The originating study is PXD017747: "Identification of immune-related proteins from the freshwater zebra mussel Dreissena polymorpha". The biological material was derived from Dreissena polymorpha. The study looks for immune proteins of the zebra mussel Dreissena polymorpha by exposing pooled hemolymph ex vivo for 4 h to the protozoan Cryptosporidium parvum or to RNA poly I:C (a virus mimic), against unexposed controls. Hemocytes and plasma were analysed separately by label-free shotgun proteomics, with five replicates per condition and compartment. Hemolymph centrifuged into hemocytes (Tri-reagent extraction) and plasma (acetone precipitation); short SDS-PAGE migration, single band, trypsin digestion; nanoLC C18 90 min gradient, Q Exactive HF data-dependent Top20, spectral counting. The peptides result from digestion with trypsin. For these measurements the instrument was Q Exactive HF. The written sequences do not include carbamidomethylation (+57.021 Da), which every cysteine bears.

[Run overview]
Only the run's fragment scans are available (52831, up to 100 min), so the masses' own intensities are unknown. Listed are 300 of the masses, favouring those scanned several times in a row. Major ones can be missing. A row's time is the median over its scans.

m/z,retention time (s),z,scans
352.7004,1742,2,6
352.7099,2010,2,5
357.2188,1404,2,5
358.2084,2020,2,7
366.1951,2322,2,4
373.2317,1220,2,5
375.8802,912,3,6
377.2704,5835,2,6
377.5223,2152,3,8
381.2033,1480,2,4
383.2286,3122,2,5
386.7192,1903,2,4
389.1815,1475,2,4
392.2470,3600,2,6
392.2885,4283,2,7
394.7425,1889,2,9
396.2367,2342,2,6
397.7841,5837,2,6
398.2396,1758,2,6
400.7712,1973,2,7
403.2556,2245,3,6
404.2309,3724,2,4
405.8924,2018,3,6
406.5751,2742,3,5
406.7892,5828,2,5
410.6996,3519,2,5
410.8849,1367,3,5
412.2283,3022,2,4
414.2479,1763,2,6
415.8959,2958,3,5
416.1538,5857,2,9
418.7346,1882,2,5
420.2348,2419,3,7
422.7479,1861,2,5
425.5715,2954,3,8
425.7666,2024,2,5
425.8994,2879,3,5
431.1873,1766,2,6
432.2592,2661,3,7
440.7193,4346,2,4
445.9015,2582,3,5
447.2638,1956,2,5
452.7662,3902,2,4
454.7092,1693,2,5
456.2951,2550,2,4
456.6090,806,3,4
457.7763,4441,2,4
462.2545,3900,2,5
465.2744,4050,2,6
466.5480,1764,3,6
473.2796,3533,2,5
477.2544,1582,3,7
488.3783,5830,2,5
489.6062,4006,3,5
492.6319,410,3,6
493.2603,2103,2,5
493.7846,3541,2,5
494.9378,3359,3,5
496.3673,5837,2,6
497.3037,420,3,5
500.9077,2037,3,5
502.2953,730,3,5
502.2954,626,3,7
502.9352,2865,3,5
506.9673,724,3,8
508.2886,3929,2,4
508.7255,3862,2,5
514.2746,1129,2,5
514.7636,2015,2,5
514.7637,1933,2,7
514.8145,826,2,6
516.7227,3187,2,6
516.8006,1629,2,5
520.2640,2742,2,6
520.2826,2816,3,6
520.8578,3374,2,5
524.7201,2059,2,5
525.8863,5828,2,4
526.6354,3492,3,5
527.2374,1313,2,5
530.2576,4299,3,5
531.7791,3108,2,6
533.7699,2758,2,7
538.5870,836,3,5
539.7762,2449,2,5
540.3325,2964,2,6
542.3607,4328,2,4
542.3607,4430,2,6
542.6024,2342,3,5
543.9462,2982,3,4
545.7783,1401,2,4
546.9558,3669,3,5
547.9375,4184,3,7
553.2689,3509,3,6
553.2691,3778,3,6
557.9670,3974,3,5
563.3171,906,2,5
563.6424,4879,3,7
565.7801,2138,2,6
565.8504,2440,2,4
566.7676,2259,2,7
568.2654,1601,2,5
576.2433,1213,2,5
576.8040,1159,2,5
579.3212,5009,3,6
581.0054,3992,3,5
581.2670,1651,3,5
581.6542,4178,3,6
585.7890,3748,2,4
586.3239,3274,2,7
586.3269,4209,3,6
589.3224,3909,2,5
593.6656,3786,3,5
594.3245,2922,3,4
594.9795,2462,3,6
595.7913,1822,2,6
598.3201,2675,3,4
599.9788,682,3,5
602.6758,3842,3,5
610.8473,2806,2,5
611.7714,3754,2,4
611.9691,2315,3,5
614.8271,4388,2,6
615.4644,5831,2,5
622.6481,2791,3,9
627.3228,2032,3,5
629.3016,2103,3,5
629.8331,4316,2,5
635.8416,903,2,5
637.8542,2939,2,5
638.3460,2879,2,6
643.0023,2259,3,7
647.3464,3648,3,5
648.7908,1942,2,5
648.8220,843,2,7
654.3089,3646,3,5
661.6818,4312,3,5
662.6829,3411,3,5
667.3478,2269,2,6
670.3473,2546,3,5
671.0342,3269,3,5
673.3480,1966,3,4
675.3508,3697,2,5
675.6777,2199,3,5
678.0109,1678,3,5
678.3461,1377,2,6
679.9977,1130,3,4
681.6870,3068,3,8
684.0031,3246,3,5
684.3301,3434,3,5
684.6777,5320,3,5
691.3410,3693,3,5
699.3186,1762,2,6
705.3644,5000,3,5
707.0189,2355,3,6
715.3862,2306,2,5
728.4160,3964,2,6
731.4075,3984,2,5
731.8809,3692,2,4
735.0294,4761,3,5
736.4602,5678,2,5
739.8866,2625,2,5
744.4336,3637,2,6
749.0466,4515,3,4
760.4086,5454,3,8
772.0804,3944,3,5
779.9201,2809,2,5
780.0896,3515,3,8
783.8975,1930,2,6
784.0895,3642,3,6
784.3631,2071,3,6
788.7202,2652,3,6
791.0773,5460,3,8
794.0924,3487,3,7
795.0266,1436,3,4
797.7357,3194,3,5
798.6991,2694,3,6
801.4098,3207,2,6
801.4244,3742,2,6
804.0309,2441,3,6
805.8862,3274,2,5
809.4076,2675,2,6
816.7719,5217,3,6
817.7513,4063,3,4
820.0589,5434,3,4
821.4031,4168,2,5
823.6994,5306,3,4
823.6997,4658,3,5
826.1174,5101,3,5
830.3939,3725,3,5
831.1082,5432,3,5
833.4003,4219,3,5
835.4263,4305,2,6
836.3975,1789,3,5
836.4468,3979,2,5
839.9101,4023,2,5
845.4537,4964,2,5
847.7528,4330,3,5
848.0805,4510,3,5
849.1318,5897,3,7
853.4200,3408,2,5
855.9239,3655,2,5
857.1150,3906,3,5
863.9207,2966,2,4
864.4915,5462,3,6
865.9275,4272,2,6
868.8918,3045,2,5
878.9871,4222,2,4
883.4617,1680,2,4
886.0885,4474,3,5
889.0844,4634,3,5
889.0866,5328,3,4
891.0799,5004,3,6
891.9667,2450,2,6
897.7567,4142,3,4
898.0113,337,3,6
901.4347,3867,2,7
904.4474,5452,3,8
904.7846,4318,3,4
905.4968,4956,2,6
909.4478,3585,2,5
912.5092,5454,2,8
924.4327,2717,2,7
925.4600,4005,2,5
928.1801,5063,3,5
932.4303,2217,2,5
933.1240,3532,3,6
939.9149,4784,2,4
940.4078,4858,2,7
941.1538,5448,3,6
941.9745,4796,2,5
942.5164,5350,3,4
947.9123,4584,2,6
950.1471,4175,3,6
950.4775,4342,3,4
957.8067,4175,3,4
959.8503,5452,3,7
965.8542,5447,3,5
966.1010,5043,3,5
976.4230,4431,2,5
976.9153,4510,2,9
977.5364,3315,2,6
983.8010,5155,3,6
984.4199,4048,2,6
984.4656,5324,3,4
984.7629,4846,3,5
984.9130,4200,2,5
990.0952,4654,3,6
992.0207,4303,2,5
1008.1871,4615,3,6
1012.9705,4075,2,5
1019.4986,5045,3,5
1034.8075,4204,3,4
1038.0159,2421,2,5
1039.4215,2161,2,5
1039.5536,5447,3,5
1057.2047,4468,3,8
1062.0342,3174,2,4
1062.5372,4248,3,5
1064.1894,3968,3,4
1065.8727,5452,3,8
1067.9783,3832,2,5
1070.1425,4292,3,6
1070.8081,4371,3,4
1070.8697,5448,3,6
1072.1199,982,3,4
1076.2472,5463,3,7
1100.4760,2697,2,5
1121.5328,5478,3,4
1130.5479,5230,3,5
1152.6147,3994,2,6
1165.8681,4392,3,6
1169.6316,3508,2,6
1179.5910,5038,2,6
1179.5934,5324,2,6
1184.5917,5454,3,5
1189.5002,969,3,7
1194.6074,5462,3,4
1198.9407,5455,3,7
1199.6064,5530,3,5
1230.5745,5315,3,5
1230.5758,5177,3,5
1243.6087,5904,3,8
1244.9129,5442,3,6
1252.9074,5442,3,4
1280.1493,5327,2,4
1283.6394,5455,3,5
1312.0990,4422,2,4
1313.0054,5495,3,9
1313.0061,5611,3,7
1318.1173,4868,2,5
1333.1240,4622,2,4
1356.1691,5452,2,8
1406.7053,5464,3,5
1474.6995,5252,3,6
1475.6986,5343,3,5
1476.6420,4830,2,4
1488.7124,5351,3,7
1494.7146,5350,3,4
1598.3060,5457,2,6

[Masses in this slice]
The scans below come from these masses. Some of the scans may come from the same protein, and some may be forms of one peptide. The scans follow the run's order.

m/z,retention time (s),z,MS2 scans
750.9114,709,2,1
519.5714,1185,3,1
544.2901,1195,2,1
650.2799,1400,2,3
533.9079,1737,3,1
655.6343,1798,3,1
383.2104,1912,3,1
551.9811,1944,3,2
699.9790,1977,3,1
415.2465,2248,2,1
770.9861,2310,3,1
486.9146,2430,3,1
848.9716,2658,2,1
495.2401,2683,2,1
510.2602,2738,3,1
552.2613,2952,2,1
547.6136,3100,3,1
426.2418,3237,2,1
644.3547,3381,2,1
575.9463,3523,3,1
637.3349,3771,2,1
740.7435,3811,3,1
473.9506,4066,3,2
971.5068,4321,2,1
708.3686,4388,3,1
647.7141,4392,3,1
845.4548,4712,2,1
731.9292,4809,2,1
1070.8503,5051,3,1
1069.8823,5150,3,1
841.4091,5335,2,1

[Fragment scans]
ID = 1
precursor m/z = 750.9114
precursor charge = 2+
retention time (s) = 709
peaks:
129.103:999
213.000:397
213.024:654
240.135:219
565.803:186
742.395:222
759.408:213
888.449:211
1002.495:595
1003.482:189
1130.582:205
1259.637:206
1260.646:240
First choice: LKEKNEQALQGSR
How sure: highly likely
Source protein: Cyclic nucleotide-binding domain-containing protein (DPMN_118652, A0A9D4GKH2)
Identified fragments:
mz,ion
1002.495,y9
1260.646,y11 isotope
742.395,b6
759.408,y7
888.449,y8
1259.637,y11
1130.582,y10
565.803,y10^2

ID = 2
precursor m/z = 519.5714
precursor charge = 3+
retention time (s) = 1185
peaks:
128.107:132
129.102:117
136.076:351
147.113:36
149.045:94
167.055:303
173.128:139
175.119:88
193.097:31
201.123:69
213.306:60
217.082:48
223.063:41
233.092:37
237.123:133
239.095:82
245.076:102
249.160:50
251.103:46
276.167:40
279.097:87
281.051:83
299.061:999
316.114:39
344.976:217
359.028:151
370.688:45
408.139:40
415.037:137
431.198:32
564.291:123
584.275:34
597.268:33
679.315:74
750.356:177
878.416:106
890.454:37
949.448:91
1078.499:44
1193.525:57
First choice: VTYDEAQADCKTR
How sure: almost certain
Source protein: C-type lectin domain-containing protein (DPMN_159138, A0A9D4IMM0)
Identified fragments:
mz,ion
136.076,imm. Y
750.356,y6
173.128,a2
564.291,y4
878.416,y7
949.448,y8
175.119,y1
679.315,y5
201.123,b2
1193.525,y10
1078.499,y9
408.139,internal YDE
276.167,y2
316.114,internal DEA
597.268,y10^2
431.198,y7-NH3^2

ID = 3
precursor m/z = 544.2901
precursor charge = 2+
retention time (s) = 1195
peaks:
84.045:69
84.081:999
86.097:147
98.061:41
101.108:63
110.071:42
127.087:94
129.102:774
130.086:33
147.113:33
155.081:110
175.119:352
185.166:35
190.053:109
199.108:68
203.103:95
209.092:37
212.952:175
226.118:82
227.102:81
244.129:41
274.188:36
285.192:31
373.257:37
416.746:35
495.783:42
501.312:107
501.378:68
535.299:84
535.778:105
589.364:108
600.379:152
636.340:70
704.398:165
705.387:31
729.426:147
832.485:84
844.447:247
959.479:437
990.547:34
First choice: KDDEVQVVR
How sure: almost certain
Source protein: KOW domain-containing protein (DPMN_166102, A0A9D4EW81)
Identified fragments:
mz,ion
84.081,imm. K-NH3
959.479,y8
175.119,y1
844.447,y7
600.379,y5
729.426,y6
501.312,y4
535.778,precursor-NH3^2
226.118,b2-H2O
227.102,b2-NH3
84.045,imm. E-H2O
101.108,a1
244.129,b2
373.257,y3
274.188,y2

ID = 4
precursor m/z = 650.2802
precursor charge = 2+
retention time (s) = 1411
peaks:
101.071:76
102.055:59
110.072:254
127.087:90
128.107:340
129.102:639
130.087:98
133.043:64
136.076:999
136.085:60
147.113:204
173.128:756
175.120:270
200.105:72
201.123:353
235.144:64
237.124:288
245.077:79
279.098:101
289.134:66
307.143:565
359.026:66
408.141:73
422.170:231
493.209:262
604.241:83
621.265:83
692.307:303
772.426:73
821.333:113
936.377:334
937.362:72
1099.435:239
Compared with scan 2, this peptide measures about 257.15 Da lighter. The peaks in common include that scan's b2. Shifted by that mass: scan 2's y4 to 307.143 (y2 here), y5 to 422.170 (y3 here), y6 to 493.209 (y4 here), y7 to 621.265 (y5 here), y8 to 692.307 (y6 here).
First choice: VTYDEAQADCK
How sure: almost certain
Source protein: C-type lectin domain-containing protein (DPMN_159138, A0A9D4IMM0)
Identified fragments:
mz,ion
136.076,imm. Y
173.128,a2
129.102,y1-H2O
307.143,y2
201.123,b2
936.377,y8
692.307,y6
493.209,y4
1099.435,y9
422.170,y3
147.113,y1
279.098,internal YD
130.087,y1-NH3
604.241,y5-NH3
621.265,y5
245.077,internal DE
101.071,imm. Q
408.141,internal YDE
200.105,internal AQ
289.134,y2-H2O
133.043,imm. C(cam)
102.055,imm. E

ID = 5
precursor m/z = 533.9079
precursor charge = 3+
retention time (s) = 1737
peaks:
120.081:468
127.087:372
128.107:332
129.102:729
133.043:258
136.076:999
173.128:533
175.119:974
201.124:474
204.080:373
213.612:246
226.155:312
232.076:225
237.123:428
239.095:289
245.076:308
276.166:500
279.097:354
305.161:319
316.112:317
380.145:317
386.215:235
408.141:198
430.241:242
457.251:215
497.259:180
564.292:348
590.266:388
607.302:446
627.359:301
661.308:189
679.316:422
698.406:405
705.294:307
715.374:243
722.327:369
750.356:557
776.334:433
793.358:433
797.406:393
Compared with scan 2, this peptide measures about 43.01 Da heavier. Recurring here: that scan's b2, y1 and y2. Moved by the same mass: scan 2's y4 to 607.302, y5 to 722.327, y6 to 793.358.
First choice: VTYDEAQADCK(carb)TR
How sure: highly likely
Source protein: C-type lectin domain-containing protein (DPMN_159138, A0A9D4IMM0)
Identified fragments:
mz,ion
136.076,imm. Y
175.119,y1
173.128,a2
276.166,y2
201.124,b2
607.302,y4
776.334,y6-NH3
793.358,y6
590.266,y4-NH3
722.327,y5
316.112,internal DEA
380.145,internal TYD
705.294,y5-NH3
133.043,imm. C(cam)
430.241,y3-NH3
408.141,internal YDE

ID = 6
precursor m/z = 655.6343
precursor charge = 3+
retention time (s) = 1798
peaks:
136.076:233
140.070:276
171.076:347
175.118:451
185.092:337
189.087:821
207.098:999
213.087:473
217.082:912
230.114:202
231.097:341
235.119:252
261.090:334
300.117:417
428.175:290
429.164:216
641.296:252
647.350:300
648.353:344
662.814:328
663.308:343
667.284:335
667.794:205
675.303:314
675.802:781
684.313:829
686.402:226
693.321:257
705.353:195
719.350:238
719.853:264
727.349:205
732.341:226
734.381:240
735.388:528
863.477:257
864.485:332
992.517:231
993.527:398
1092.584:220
First choice: QTTDKGK(carb)HTEESIMETS
How sure: less likely
Other possibilities: QTTDK(carb)GKHTEESIMETS [less likely]
The doubt is over which residue is modified.
Source protein: KOW domain-containing protein (DPMN_166102, A0A9D4EW81), if the peptide is right
Identified fragments (top candidate):
mz,ion
207.098,y2
684.313,b12-H2O^2
189.087,y2-H2O
213.087,b2-NH3
667.284,y6
428.175,b4-H2O
693.321,b12^2
641.296,b11-NH3^2
429.164,b4-NH3
667.794,y11^2
230.114,b2

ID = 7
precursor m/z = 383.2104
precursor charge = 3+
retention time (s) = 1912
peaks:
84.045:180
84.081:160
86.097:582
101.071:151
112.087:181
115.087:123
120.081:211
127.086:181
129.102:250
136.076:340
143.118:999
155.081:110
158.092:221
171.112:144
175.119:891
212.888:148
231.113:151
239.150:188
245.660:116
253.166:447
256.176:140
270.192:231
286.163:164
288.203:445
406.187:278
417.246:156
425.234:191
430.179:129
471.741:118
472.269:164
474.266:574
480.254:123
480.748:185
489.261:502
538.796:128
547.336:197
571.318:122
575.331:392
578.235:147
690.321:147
First choice: AVQFREEIR
How sure: highly likely
Source protein: Hydroxylamine reductase (DPMN_015673, A0A9D4S3U6)
Identified fragments:
mz,ion
143.118,a2
175.119,y1
86.097,imm. L/I
489.261,y7^2
288.203,y2
270.192,y2-H2O
158.092,y1-NH3
120.081,imm. F
425.234,y6^2
480.748,y7-NH3^2
112.087,imm. R-NH3
84.045,imm. E-H2O
417.246,y3
101.071,imm. Q
171.112,b2
538.796,y8^2
480.254,y7-H2O^2

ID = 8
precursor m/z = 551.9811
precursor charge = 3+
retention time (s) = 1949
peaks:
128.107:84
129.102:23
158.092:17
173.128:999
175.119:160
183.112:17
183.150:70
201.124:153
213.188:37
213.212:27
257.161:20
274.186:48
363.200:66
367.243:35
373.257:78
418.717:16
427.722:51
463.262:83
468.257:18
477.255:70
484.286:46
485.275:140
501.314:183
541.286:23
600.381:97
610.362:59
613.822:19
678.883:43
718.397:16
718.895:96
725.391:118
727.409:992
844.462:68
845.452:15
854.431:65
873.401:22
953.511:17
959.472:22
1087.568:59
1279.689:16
Relative to scan 3, this peptide measures about 566.36 Da heavier. Recurring here: scan 3's y1, y2, y3, y4, y5, y7 and y8.
First choice: SIPIRKDDEVQVVR
How sure: almost certain
Source protein: KOW domain-containing protein (DPMN_166102, A0A9D4EW81)
Identified fragments:
mz,ion
173.128,a2
727.409,y12^2
501.314,y4
175.119,y1
201.124,b2
485.275,y12^3
725.391,internal PIRKDD
600.381,y5
718.895,y12-NH3^2
463.262,b8^2
373.257,y3
844.462,y7
1087.568,y9
610.362,internal PIRKD
274.186,y2
484.286,y4-NH3
678.883,y11^2
367.243,internal PIR
959.472,y8
257.161,y2-NH3
613.822,y10-NH3^2
158.092,y1-NH3
183.112,b2-H2O
718.397,y12-H2O^2

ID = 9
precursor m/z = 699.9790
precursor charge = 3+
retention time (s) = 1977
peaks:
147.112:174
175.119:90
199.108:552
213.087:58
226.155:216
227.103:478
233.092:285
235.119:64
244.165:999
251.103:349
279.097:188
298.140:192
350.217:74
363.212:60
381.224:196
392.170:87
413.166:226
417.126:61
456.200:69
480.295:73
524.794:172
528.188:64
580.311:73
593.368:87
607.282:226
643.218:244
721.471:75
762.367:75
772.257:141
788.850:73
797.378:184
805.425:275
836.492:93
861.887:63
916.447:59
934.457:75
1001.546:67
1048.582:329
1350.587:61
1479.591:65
First choice: YDPEADDDEPDDKIVHPK
How sure: almost certain
Source protein: Cyclic nucleotide-binding domain-containing protein (DPMN_118652, A0A9D4GKH2)
Identified fragments:
mz,ion
244.165,y2
199.108,internal PE-CO
227.103,internal PE
251.103,a2
1048.582,y9
643.218,internal PEADDD
607.282,y16^3
413.166,internal DPEA
226.155,y2-H2O
381.224,y3
298.140,internal PEA
279.097,b2
797.378,y14^2
147.112,y1
524.794,y9^2
836.492,y7
593.368,y5
721.471,y6
350.217,internal IVH
480.295,y4
788.850,y14-NH3^2
580.311,y10-H2O^2
235.119,internal HP
861.887,y15^2
417.126,internal ADDD
363.212,y3-H2O
213.087,internal DP

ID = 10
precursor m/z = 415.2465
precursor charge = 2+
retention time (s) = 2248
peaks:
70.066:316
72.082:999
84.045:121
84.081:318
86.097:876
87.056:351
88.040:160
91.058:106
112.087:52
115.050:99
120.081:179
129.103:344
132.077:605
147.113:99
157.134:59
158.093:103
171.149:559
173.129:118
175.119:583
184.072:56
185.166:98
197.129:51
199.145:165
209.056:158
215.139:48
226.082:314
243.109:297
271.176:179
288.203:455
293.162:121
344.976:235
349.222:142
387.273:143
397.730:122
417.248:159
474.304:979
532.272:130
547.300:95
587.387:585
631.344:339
First choice: NQLSVLR
How sure: almost certain
Source protein: Disease resistance R13L4/SHOC-2-like LRR domain-containing protein (DPMN_009309, A0A9D4RZY1)
Identified fragments:
mz,ion
72.082,imm. V
474.304,y4
86.097,imm. L/I
587.387,y5
175.119,y1
288.203,y2
87.056,a1
226.082,b2-NH3
243.109,b2
271.176,y2-NH3
387.273,y3
349.222,y6-H2O^2
84.045,imm. Q-NH3
158.093,y1-NH3
112.087,imm. R-NH3

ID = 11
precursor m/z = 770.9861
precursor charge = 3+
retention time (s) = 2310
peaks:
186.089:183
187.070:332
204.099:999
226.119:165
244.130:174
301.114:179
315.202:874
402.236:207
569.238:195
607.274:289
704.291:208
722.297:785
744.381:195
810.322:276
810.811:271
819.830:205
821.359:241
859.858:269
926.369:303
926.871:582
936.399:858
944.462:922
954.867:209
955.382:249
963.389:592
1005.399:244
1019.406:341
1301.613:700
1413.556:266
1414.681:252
First choice: KDFTDDVDSCETHSVDGQAAN
How sure: highly likely
Source protein: Metalloendopeptidase (DPMN_149958, A0A9D4FCS7)
Identified fragments:
mz,ion
204.099,y2
936.399,b8
722.297,b6
926.871,b16^2 isotope
187.070,y2-NH3
926.369,b16^2
607.274,b5
810.322,b14-H2O^2
810.811,b14-NH3^2
859.858,b15-H2O^2
1413.556,b12
1005.399,b9-H2O
821.359,b7
954.867,b17^2
704.291,b6-H2O
186.089,y2-H2O
301.114,internal DGQ
244.130,b2
226.119,b2-H2O

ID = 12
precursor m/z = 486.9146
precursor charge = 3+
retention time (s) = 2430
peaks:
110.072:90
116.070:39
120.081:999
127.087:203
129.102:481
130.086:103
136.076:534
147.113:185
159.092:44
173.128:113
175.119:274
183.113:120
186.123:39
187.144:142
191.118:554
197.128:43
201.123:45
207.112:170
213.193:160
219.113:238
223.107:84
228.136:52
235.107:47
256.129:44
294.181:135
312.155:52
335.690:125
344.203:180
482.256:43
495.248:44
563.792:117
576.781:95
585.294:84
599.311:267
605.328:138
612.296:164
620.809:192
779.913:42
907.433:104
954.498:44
First choice: AFAYGFDQGK(carb)RR
How sure: less likely
Source protein: Metalloendopeptidase (DPMN_149958, A0A9D4FCS7), if the peptide is right
Identified fragments:
mz,ion
120.081,imm. F
191.118,a2
136.076,imm. Y
175.119,y1
219.113,b2
620.809,y10^2
344.203,y5^2
207.112,internal AY-CO
612.296,y10-NH3^2
335.690,y5-NH3^2
576.781,y9-NH3^2
585.294,y9^2
235.107,internal AY
495.248,y8-NH3^2

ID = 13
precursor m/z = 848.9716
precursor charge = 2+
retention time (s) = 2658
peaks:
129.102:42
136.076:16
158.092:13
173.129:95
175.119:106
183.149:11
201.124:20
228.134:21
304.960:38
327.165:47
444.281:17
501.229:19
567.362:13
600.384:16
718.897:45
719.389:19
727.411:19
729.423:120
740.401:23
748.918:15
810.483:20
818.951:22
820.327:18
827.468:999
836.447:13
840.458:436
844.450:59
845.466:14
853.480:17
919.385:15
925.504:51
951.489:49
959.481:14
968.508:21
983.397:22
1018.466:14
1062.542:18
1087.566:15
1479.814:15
Relative to scan 8, the neutral mass is about 43.01 Da heavier. The peaks in common include scan 8's b2, y1, y5, y7 and y8. Shifted by that mass, divided by the ion's charge: that scan's y12^2 to 748.918.
First choice: SIPIRK(carb)DDEVQVVR
How sure: more likely than not
Source protein: KOW domain-containing protein (DPMN_166102, A0A9D4EW81), if the peptide is right
Identified fragments:
mz,ion
840.458,precursor-NH3^2
729.423,y6
175.119,y1
173.129,a2
844.450,y7
951.489,b8-NH3
740.401,y12-NH3^2
228.134,internal VQ
968.508,b8
201.124,b2
853.480,b7
600.384,y5
1479.814,y12-NH3
748.918,y12^2
959.481,y8
836.447,b7-NH3
567.362,b5
158.092,y1-NH3

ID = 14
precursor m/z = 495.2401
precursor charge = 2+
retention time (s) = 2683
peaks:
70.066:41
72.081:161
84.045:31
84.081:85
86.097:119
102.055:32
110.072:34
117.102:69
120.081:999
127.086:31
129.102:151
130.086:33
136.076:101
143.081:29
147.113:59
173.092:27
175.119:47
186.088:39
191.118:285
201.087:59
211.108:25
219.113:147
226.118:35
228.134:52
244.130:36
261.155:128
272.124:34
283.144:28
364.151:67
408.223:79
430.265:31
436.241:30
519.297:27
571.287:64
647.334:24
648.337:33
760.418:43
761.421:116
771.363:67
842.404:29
First choice: FAAEYFNK
How sure: almost certain
Source protein: Cyclic nucleotide-binding domain-containing protein (DPMN_118652, A0A9D4GKH2)
Identified fragments:
mz,ion
120.081,imm. F
191.118,a2
129.102,y1-H2O
219.113,b2
261.155,y2
136.076,imm. Y
84.081,imm. K-NH3
408.223,y3
364.151,internal AEY
771.363,y6
571.287,y4
147.113,y1
201.087,internal AE
244.130,y2-NH3
272.124,internal AAE
130.086,y1-NH3
102.055,imm. E
84.045,imm. E-H2O
842.404,y7
143.081,internal AA
173.092,internal AE-CO

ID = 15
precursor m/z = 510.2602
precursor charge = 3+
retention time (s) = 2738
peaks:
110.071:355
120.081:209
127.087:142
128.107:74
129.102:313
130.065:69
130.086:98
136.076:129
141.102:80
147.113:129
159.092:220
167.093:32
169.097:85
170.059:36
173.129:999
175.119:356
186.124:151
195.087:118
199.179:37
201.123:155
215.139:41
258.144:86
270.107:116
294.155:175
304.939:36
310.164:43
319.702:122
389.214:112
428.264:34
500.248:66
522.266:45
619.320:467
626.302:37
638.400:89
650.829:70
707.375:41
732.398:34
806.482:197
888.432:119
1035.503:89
First choice: SLVGHFGGAWQNQK
How sure: highly likely
Source protein: Hydroxylamine reductase (DPMN_015673, A0A9D4S3U6)
Identified fragments:
mz,ion
173.129,a2
110.071,imm. H
129.102,y1-H2O
159.092,imm. W
120.081,imm. F
294.155,internal VGH
201.123,b2
147.113,y1
888.432,y8
195.087,internal GH
389.214,y3
130.086,y1-NH3
1035.503,y9
258.144,y2-NH3
500.248,y4-NH3
167.093,internal GH-CO

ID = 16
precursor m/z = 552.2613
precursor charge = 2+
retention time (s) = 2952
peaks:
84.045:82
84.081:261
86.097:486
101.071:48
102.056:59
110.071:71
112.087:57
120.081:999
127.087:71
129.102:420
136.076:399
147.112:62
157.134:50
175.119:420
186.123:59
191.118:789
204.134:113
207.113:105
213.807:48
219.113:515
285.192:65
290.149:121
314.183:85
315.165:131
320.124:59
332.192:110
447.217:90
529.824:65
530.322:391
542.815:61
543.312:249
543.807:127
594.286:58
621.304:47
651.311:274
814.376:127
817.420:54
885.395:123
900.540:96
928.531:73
First choice: AFAYGFDQGK
How sure: almost certain
Source protein: Metalloendopeptidase (DPMN_149958, A0A9D4FCS7)
Identified fragments:
mz,ion
120.081,imm. F
191.118,a2
219.113,b2
129.102,y1-H2O
136.076,imm. Y
651.311,y6
84.081,imm. K-NH3
315.165,y3-NH3
814.376,y7
885.395,y8
290.149,b3
204.134,y2
332.192,y3
447.217,y4
314.183,y3-H2O
84.045,imm. Q-NH3
147.112,y1
186.123,y2-H2O
320.124,internal GFD
594.286,y5
101.071,imm. Q

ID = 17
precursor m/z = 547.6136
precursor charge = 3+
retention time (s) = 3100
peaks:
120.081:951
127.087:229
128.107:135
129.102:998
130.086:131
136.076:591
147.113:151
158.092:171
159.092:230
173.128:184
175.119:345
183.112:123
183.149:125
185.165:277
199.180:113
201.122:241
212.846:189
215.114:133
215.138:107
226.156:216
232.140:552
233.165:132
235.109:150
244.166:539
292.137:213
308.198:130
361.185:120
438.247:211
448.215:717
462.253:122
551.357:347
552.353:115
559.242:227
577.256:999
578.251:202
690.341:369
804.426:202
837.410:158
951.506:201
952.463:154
First choice: KGFKDIDFLESEGR
How sure: almost certain
Source protein: Hydroxylamine reductase (DPMN_015673, A0A9D4S3U6)
Identified fragments:
mz,ion
577.256,y5
120.081,imm. F
448.215,y4
232.140,y2
690.341,y6
175.119,y1
559.242,y5-H2O
804.426,b7
158.092,y1-NH3
837.410,y7
215.114,y2-NH3
361.185,y3

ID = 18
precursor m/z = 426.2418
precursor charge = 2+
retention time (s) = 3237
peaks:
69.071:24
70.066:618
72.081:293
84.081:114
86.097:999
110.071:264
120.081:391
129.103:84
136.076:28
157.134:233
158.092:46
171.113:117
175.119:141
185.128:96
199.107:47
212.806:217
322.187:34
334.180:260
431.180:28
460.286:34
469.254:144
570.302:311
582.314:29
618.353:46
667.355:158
First choice: IAPTFFR
How sure: almost certain
Source protein: Selenoprotein O (DPMN_127865, A0A9D4GYD4)
Identified fragments:
mz,ion
86.097,imm. L/I
70.066,imm. P
120.081,imm. F
570.302,y4
334.180,y5^2
157.134,a2
667.355,y5
469.254,y3
175.119,y1
171.113,internal PT-CO
185.128,b2
199.107,internal PT
158.092,y1-NH3
322.187,y2

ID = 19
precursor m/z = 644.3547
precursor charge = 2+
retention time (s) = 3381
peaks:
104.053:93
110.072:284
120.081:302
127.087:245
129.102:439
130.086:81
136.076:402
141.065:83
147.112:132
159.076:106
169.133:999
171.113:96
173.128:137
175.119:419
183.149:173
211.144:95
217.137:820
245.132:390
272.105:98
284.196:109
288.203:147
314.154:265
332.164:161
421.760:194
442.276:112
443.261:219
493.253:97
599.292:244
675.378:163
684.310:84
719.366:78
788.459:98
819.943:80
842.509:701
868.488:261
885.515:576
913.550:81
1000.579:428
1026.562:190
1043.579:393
First choice: LMSAPLSK(carb)ELR
How sure: highly likely
Source protein: KOW domain-containing protein (DPMN_166102, A0A9D4EW81)
Identified fragments:
mz,ion
217.137,a2
885.515,y7
175.119,y1
1043.579,y9
245.132,b2
314.154,b3-H2O
868.488,y7-NH3
443.261,y7^2
1026.562,y9-NH3
183.149,internal PL-CO
675.378,y5
332.164,b3
288.203,y2
159.076,internal SA
788.459,y6
211.144,internal PL
104.053,imm. M
141.065,internal SA-H2O

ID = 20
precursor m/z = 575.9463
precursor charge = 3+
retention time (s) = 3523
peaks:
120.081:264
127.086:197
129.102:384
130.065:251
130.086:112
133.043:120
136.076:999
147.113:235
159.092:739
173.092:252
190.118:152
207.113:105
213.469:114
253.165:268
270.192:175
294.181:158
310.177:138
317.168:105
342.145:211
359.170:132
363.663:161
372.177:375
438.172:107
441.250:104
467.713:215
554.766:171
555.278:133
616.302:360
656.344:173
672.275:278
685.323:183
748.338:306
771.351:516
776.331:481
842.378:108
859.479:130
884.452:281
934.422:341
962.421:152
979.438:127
First choice: AYGHENVALDTNFFK
How sure: almost certain
Source protein: EF-hand domain-containing protein (DPMN_065613, A0A9D3YSH6)
Identified fragments:
mz,ion
136.076,imm. Y
771.351,b7
129.102,y1-H2O
884.452,y7
672.275,b6
120.081,imm. F
147.113,y1
656.344,y5
294.181,y2
130.086,y1-NH3
842.378,b8
438.172,internal GHEN
207.113,a2
441.250,y3

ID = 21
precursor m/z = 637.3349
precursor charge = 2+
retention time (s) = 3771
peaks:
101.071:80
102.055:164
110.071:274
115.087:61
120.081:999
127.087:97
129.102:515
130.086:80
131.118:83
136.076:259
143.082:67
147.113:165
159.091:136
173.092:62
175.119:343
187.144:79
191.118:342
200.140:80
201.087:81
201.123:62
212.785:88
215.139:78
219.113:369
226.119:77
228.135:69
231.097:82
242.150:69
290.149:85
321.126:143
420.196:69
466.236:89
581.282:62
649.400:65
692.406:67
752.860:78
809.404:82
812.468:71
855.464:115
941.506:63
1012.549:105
Compared with scan 14, this peptide measures about 284.19 Da heavier. Shared peaks include scan 14's b2 and y1. Shifted by that mass: scan 14's y3 to 692.406 (y5 here), y4 to 855.464 (y6 here).
First choice: FAAEYFNK(carb)LK
How sure: more likely than not
Other possibilities: (carb)-FAAEYFNKLK [less likely]
The doubt is over which residue is modified.
Source protein: Cyclic nucleotide-binding domain-containing protein (DPMN_118652, A0A9D4GKH2), if the peptide is right
Identified fragments (top candidate):
mz,ion
120.081,imm. F
129.102,y1-H2O
219.113,b2
191.118,a2
136.076,imm. Y
147.113,y1
102.055,imm. E
855.464,y6
290.149,b3
201.087,internal AE
130.086,y1-NH3
692.406,y5
143.082,internal AA
173.092,internal AE-CO
115.087,internal AA-CO

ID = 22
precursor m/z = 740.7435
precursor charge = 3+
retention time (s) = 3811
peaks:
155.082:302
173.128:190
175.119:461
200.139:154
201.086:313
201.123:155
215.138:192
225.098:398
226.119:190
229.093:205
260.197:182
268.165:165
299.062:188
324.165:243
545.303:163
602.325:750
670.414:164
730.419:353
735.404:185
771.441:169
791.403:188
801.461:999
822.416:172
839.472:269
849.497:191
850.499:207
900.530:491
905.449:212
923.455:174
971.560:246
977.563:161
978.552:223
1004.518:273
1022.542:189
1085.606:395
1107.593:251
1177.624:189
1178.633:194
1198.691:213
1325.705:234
First choice: EAITQHAATVLNAVAKGELQR
How sure: almost certain
Source protein: Hydroxylamine reductase (DPMN_015673, A0A9D4S3U6)
Identified fragments:
mz,ion
801.461,y7
602.325,y5
900.530,y8
175.119,y1
1085.606,y10
730.419,y6
201.086,b2
1004.518,b10-H2O
839.472,y16^2
971.560,y9
1198.691,y11
905.449,b9-H2O
215.138,internal IT
173.128,internal TV-CO
923.455,b9
822.416,b8
545.303,y4
201.123,internal TV
200.139,internal AK

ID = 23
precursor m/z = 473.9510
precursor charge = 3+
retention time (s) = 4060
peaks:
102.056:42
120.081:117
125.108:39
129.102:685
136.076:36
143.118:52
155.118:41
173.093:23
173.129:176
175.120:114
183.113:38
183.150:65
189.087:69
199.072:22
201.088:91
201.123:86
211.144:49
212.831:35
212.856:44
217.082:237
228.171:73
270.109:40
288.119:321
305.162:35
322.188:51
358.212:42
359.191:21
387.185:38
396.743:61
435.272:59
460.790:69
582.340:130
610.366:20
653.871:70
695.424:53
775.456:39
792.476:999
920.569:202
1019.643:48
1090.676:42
First choice: LSEAVKPIFLFR
How sure: almost certain
Source protein: Cyclic nucleotide-binding domain-containing protein (DPMN_118652, A0A9D4GKH2)
Identified fragments:
mz,ion
792.476,y6
288.119,internal SEA
217.082,internal SE
920.569,y7
173.129,a2
582.340,y4
120.081,imm. F
175.120,y1
201.088,internal EA
201.123,b2
228.171,internal VK
189.087,internal SE-CO
460.790,y7^2
183.150,internal PI-CO
396.743,y6^2
435.272,y3
695.424,y5
322.188,y2
211.144,internal PI
1019.643,y8
1090.676,y9
358.212,internal PIF
102.056,imm. E
270.109,internal SEA-H2O
775.456,y6-NH3
387.185,internal SEAV
183.113,b2-H2O
305.162,y2-NH3
173.093,internal EA-CO
199.072,internal SE-H2O
610.366,y10^2

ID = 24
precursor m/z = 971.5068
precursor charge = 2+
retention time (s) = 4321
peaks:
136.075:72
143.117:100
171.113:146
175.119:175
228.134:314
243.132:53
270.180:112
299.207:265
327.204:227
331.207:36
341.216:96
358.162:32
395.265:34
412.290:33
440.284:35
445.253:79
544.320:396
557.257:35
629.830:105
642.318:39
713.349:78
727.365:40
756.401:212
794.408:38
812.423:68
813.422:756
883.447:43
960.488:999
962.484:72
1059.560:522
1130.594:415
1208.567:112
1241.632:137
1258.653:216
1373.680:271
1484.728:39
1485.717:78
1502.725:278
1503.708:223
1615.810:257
First choice: AVGVLEDQAVFGPDVNGVR
How sure: almost certain
Source protein: Hydroxylamine reductase (DPMN_015673, A0A9D4S3U6)
Identified fragments:
mz,ion
960.488,y9
813.422,y8
1059.560,y10
1130.594,y11
544.320,y5
228.134,b3
1502.725,y14
1373.680,y13
299.207,a4
1615.810,y15
327.204,b4
1258.653,y12
756.401,y7
175.119,y1
171.113,b2
1241.632,y12-NH3
270.180,internal GVL
629.830,y12^2
143.117,a2
445.253,y4
812.423,b8
243.132,internal LE
883.447,b9
1484.728,y14-H2O
642.318,y6-NH3
794.408,b8-H2O
331.207,y3
440.284,b5
412.290,a5
358.162,internal LED

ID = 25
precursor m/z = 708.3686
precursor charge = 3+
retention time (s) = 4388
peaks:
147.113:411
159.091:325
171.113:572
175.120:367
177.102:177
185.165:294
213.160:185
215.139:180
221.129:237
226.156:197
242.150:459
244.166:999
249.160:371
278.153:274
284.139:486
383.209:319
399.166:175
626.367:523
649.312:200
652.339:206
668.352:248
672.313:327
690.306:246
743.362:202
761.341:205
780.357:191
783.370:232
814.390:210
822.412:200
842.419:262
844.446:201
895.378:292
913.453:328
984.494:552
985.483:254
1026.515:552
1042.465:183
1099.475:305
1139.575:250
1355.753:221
First choice: GLAAYASHAAALGEVDPWVPK
How sure: highly likely
Source protein: Hydroxylamine reductase (DPMN_015673, A0A9D4S3U6)
Identified fragments:
mz,ion
244.166,y2
171.113,b2
984.494,b11
626.367,y5
284.139,internal PW
242.150,b3
147.113,y1
913.453,b10
159.091,imm. W
383.209,internal PWV
842.419,b9
668.352,y13-NH3^2
226.156,y2-H2O
399.166,internal DPW

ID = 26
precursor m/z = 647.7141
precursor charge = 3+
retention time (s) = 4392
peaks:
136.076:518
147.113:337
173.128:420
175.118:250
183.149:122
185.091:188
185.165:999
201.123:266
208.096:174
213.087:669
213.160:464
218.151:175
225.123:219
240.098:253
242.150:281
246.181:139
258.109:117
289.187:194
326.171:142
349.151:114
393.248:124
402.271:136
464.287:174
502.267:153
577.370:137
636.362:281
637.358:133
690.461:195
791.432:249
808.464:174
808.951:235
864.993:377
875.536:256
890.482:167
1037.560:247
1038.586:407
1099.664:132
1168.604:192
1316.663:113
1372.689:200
First choice: IVISDDAKDKVLEILAAK
How sure: highly likely
Source protein: Disease resistance R13L4/SHOC-2-like LRR domain-containing protein (DPMN_183038, A0A9D4DFC6)
Identified fragments:
mz,ion
185.165,a2
213.160,b2
864.993,y16^2
147.113,y1
201.123,y2-NH3
289.187,y3
218.151,y2
402.271,y4
1099.664,y10

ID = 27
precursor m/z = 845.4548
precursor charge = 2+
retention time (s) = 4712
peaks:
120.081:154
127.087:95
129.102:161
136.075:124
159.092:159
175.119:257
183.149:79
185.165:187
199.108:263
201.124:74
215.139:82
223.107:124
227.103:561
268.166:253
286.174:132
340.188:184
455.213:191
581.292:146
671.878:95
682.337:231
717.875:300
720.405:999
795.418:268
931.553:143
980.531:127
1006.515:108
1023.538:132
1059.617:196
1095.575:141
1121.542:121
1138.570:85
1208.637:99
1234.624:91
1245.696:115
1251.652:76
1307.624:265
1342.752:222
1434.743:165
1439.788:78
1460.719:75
First choice: SYPPWQNTILTTLR
How sure: highly likely
Source protein: leucine--tRNA ligase (DPMN_112863, A0A9D4KH66)
Identified fragments:
mz,ion
720.405,y12^2
175.119,y1
1342.752,y11
1059.617,y9
159.092,imm. W
931.553,y8
136.075,imm. Y
223.107,a2
1245.696,y10
671.878,y11^2

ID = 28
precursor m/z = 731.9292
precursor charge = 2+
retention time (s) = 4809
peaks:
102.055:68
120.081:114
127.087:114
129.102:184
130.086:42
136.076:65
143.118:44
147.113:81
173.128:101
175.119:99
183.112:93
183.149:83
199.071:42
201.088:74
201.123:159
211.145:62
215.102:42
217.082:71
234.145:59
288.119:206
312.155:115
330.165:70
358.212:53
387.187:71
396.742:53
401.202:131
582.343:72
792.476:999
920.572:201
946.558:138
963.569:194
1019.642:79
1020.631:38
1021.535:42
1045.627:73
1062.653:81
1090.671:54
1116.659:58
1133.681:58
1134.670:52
Against scan 23, the neutral mass is about 43.01 Da heavier. Recurring here: scan 23's b2, y1, y4, y6 and y6^2. Moved by the same mass: that scan's y7 to 963.569, y8 to 1062.653, y9 to 1133.681.
First choice: LSEAVK(carb)PIFLFR
How sure: highly likely
Source protein: Cyclic nucleotide-binding domain-containing protein (DPMN_118652, A0A9D4GKH2)
Identified fragments:
mz,ion
792.476,y6
288.119,internal SEA
963.569,y7
201.123,b2
946.558,y7-NH3
401.202,b4
312.155,b3-H2O
120.081,imm. F
173.128,a2
175.119,y1
183.112,b2-H2O
183.149,internal PI-CO
1062.653,y8
201.088,internal EA
1045.627,y8-NH3
582.343,y4
217.082,internal SE
387.187,internal SEAV
330.165,b3
102.055,imm. E
211.145,internal PI
1116.659,y9-NH3
1133.681,y9
358.212,internal PIF
396.742,y6^2
199.071,internal SE-H2O

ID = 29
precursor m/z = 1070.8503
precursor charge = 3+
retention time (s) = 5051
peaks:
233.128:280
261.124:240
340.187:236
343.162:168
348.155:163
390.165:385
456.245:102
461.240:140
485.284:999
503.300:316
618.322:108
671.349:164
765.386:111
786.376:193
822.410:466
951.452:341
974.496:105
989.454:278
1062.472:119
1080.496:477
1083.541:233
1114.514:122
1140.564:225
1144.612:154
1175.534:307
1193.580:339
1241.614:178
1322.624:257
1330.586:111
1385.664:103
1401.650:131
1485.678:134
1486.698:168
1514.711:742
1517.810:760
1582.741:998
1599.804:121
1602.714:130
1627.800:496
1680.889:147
First choice: IASESDESRW(ox)PLEIPYQIEEGFDASGIR
How sure: less likely
Source protein: Metalloendopeptidase (DPMN_149958, A0A9D4FCS7), if the peptide is right
Identified fragments:
mz,ion
485.284,y5-H2O
1080.496,y10
822.410,y8
951.452,y9
1193.580,y11
340.187,internal PLE
765.386,y7
618.322,y6

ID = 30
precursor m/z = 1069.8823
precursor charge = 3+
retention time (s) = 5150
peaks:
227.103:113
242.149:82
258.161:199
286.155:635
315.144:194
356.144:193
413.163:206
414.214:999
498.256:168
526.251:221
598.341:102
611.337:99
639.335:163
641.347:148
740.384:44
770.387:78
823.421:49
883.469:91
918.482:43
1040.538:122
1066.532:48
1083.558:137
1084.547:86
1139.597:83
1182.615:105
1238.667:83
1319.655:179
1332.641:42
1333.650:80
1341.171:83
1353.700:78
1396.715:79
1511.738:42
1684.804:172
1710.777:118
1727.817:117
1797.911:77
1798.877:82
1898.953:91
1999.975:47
First choice: HYLNIIGEAELLSFHDVQIVNAMYKCK via the M+2 peak
How sure: about even
Source protein: a variant or close relative of Metalloendopeptidase (DPMN_149958, A0A9D4FCS7), if the peptide is right
Identified fragments:
mz,ion
414.214,b3
641.347,b5
1040.538,b18^2
1396.715,y24^2
1353.700,y11

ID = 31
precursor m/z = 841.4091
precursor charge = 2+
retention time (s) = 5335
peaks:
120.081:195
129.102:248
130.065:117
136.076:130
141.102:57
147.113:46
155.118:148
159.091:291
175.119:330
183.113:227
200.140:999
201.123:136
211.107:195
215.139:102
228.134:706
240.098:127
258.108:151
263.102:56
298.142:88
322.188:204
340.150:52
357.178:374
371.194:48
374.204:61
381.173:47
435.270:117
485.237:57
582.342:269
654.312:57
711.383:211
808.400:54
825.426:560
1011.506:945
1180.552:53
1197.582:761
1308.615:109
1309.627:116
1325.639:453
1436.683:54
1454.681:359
First choice: NLEQWWNEFIFR
How sure: almost certain
Source protein: EF-hand domain-containing protein (DPMN_065613, A0A9D3YSH6)
Identified fragments:
mz,ion
200.140,a2
1011.506,y7
1197.582,y8
228.134,b2
825.426,y6
1325.639,y9
357.178,b3
1454.681,y10
175.119,y1
159.091,imm. W
582.342,y4
711.383,y5
322.188,y2
211.107,b2-NH3
120.081,imm. F
258.108,internal EQ
240.098,internal EQ-H2O
435.270,y3
1309.627,y9-NH3 isotope
1308.615,y9-NH3
485.237,b4
654.312,y9-H2O^2
1436.683,y10-H2O
808.400,y6-NH3
1180.552,y8-NH3
340.150,b3-NH3
371.194,internal LEQ

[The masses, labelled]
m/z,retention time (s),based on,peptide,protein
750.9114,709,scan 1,LKEKNEQALQGSR,Cyclic nucleotide-binding domain-containing protein (A0A9D4GKH2)
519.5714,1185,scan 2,VTYDEAQADCKTR,C-type lectin domain-containing protein (A0A9D4IMM0)
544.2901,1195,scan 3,KDDEVQVVR,KOW domain-containing protein (A0A9D4EW81)
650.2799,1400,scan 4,VTYDEAQADCK,C-type lectin domain-containing protein (A0A9D4IMM0)
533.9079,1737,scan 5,VTYDEAQADCK(carb)TR,C-type lectin domain-containing protein (A0A9D4IMM0)
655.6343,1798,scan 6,QTTDKGK(carb)HTEESIMETS (only a guess),"KOW domain-containing protein (A0A9D4EW81), if the peptide is right"
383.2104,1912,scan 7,AVQFREEIR,Hydroxylamine reductase (A0A9D4S3U6)
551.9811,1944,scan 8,SIPIRKDDEVQVVR,KOW domain-containing protein (A0A9D4EW81)
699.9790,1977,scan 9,YDPEADDDEPDDKIVHPK,Cyclic nucleotide-binding domain-containing protein (A0A9D4GKH2)
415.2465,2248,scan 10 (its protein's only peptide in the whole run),NQLSVLR,Disease resistance R13L4/SHOC-2-like LRR domain-containing protein (A0A9D4RZY1) (rests on one peptide)
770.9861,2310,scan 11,KDFTDDVDSCETHSVDGQAAN,Metalloendopeptidase (A0A9D4FCS7)
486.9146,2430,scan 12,AFAYGFDQGK(carb)RR (only a guess),"Metalloendopeptidase (A0A9D4FCS7), if the peptide is right"
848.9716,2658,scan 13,SIPIRK(carb)DDEVQVVR (uncertain),"KOW domain-containing protein (A0A9D4EW81), if the peptide is right"
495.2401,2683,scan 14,FAAEYFNK,Cyclic nucleotide-binding domain-containing protein (A0A9D4GKH2)
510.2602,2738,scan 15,SLVGHFGGAWQNQK,Hydroxylamine reductase (A0A9D4S3U6)
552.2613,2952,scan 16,AFAYGFDQGK,Metalloendopeptidase (A0A9D4FCS7)
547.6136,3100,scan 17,KGFKDIDFLESEGR,Hydroxylamine reductase (A0A9D4S3U6)
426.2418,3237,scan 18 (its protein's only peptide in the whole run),IAPTFFR,Selenoprotein O (A0A9D4GYD4) (rests on one peptide)
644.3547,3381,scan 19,LMSAPLSK(carb)ELR,KOW domain-containing protein (A0A9D4EW81)
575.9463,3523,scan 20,AYGHENVALDTNFFK,EF-hand domain-containing protein (A0A9D3YSH6)
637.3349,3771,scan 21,FAAEYFNK(carb)LK (uncertain),"Cyclic nucleotide-binding domain-containing protein (A0A9D4GKH2), if the peptide is right"
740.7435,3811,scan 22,EAITQHAATVLNAVAKGELQR,Hydroxylamine reductase (A0A9D4S3U6)
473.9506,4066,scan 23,LSEAVKPIFLFR,Cyclic nucleotide-binding domain-containing protein (A0A9D4GKH2)
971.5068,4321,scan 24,AVGVLEDQAVFGPDVNGVR,Hydroxylamine reductase (A0A9D4S3U6)
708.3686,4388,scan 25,GLAAYASHAAALGEVDPWVPK,Hydroxylamine reductase (A0A9D4S3U6)
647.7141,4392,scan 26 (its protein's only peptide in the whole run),IVISDDAKDKVLEILAAK,Disease resistance R13L4/SHOC-2-like LRR domain-containing protein (A0A9D4DFC6) (rests on one peptide)
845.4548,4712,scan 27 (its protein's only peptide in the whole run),SYPPWQNTILTTLR,leucine--tRNA ligase (A0A9D4KH66) (rests on one peptide)
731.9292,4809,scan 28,LSEAVK(carb)PIFLFR,Cyclic nucleotide-binding domain-containing protein (A0A9D4GKH2)
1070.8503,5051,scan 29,IASESDESRW(ox)PLEIPYQIEEGFDASGIR (only a guess),"Metalloendopeptidase (A0A9D4FCS7), if the peptide is right"
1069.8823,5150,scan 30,HYLNIIGEAELLSFHDVQIVNAMYKCK via the M+2 peak (uncertain),"a variant or close relative of Metalloendopeptidase (A0A9D4FCS7), if the peptide is right"
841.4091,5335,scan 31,NLEQWWNEFIFR,EF-hand domain-containing protein (A0A9D3YSH6)

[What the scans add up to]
- Scans 1, 9, 14, 23 and 28: 4 peptides of Cyclic nucleotide-binding domain-containing protein (DPMN_118652, A0A9D4GKH2). These scans cover residues 31-51, 89-106 and 114-125 of its 164 residues. Scan 21 may belong here too.
- Scans 2, 4 and 5: 2 peptides of C-type lectin domain-containing protein (DPMN_159138, A0A9D4IMM0). These scans cover residues 53-65 of its 187 residues.
- Scans 3, 8 and 19: 3 peptides of KOW domain-containing protein (DPMN_166102, A0A9D4EW81). These scans cover residues 29-39 and 46-59 of its 143 residues. Scans 6 and 13 may belong here too.
- Scans 7, 15, 17, 22, 24 and 25: 6 peptides of Hydroxylamine reductase (DPMN_015673, A0A9D4S3U6). These scans cover residues 159-167, 196-228, 237-257, 368-381 and 464-484 of its 642 residues.
- Scans 11 and 16: 2 peptides of Metalloendopeptidase (DPMN_149958, A0A9D4FCS7). These scans cover residues 58-78 and 620-629 of its 1632 residues. Scans 12, 29 and 30 may belong here too.
- Scans 20 and 31: 2 peptides of EF-hand domain-containing protein (DPMN_065613, A0A9D3YSH6). These scans cover residues 54-65 and 125-139 of its 180 residues.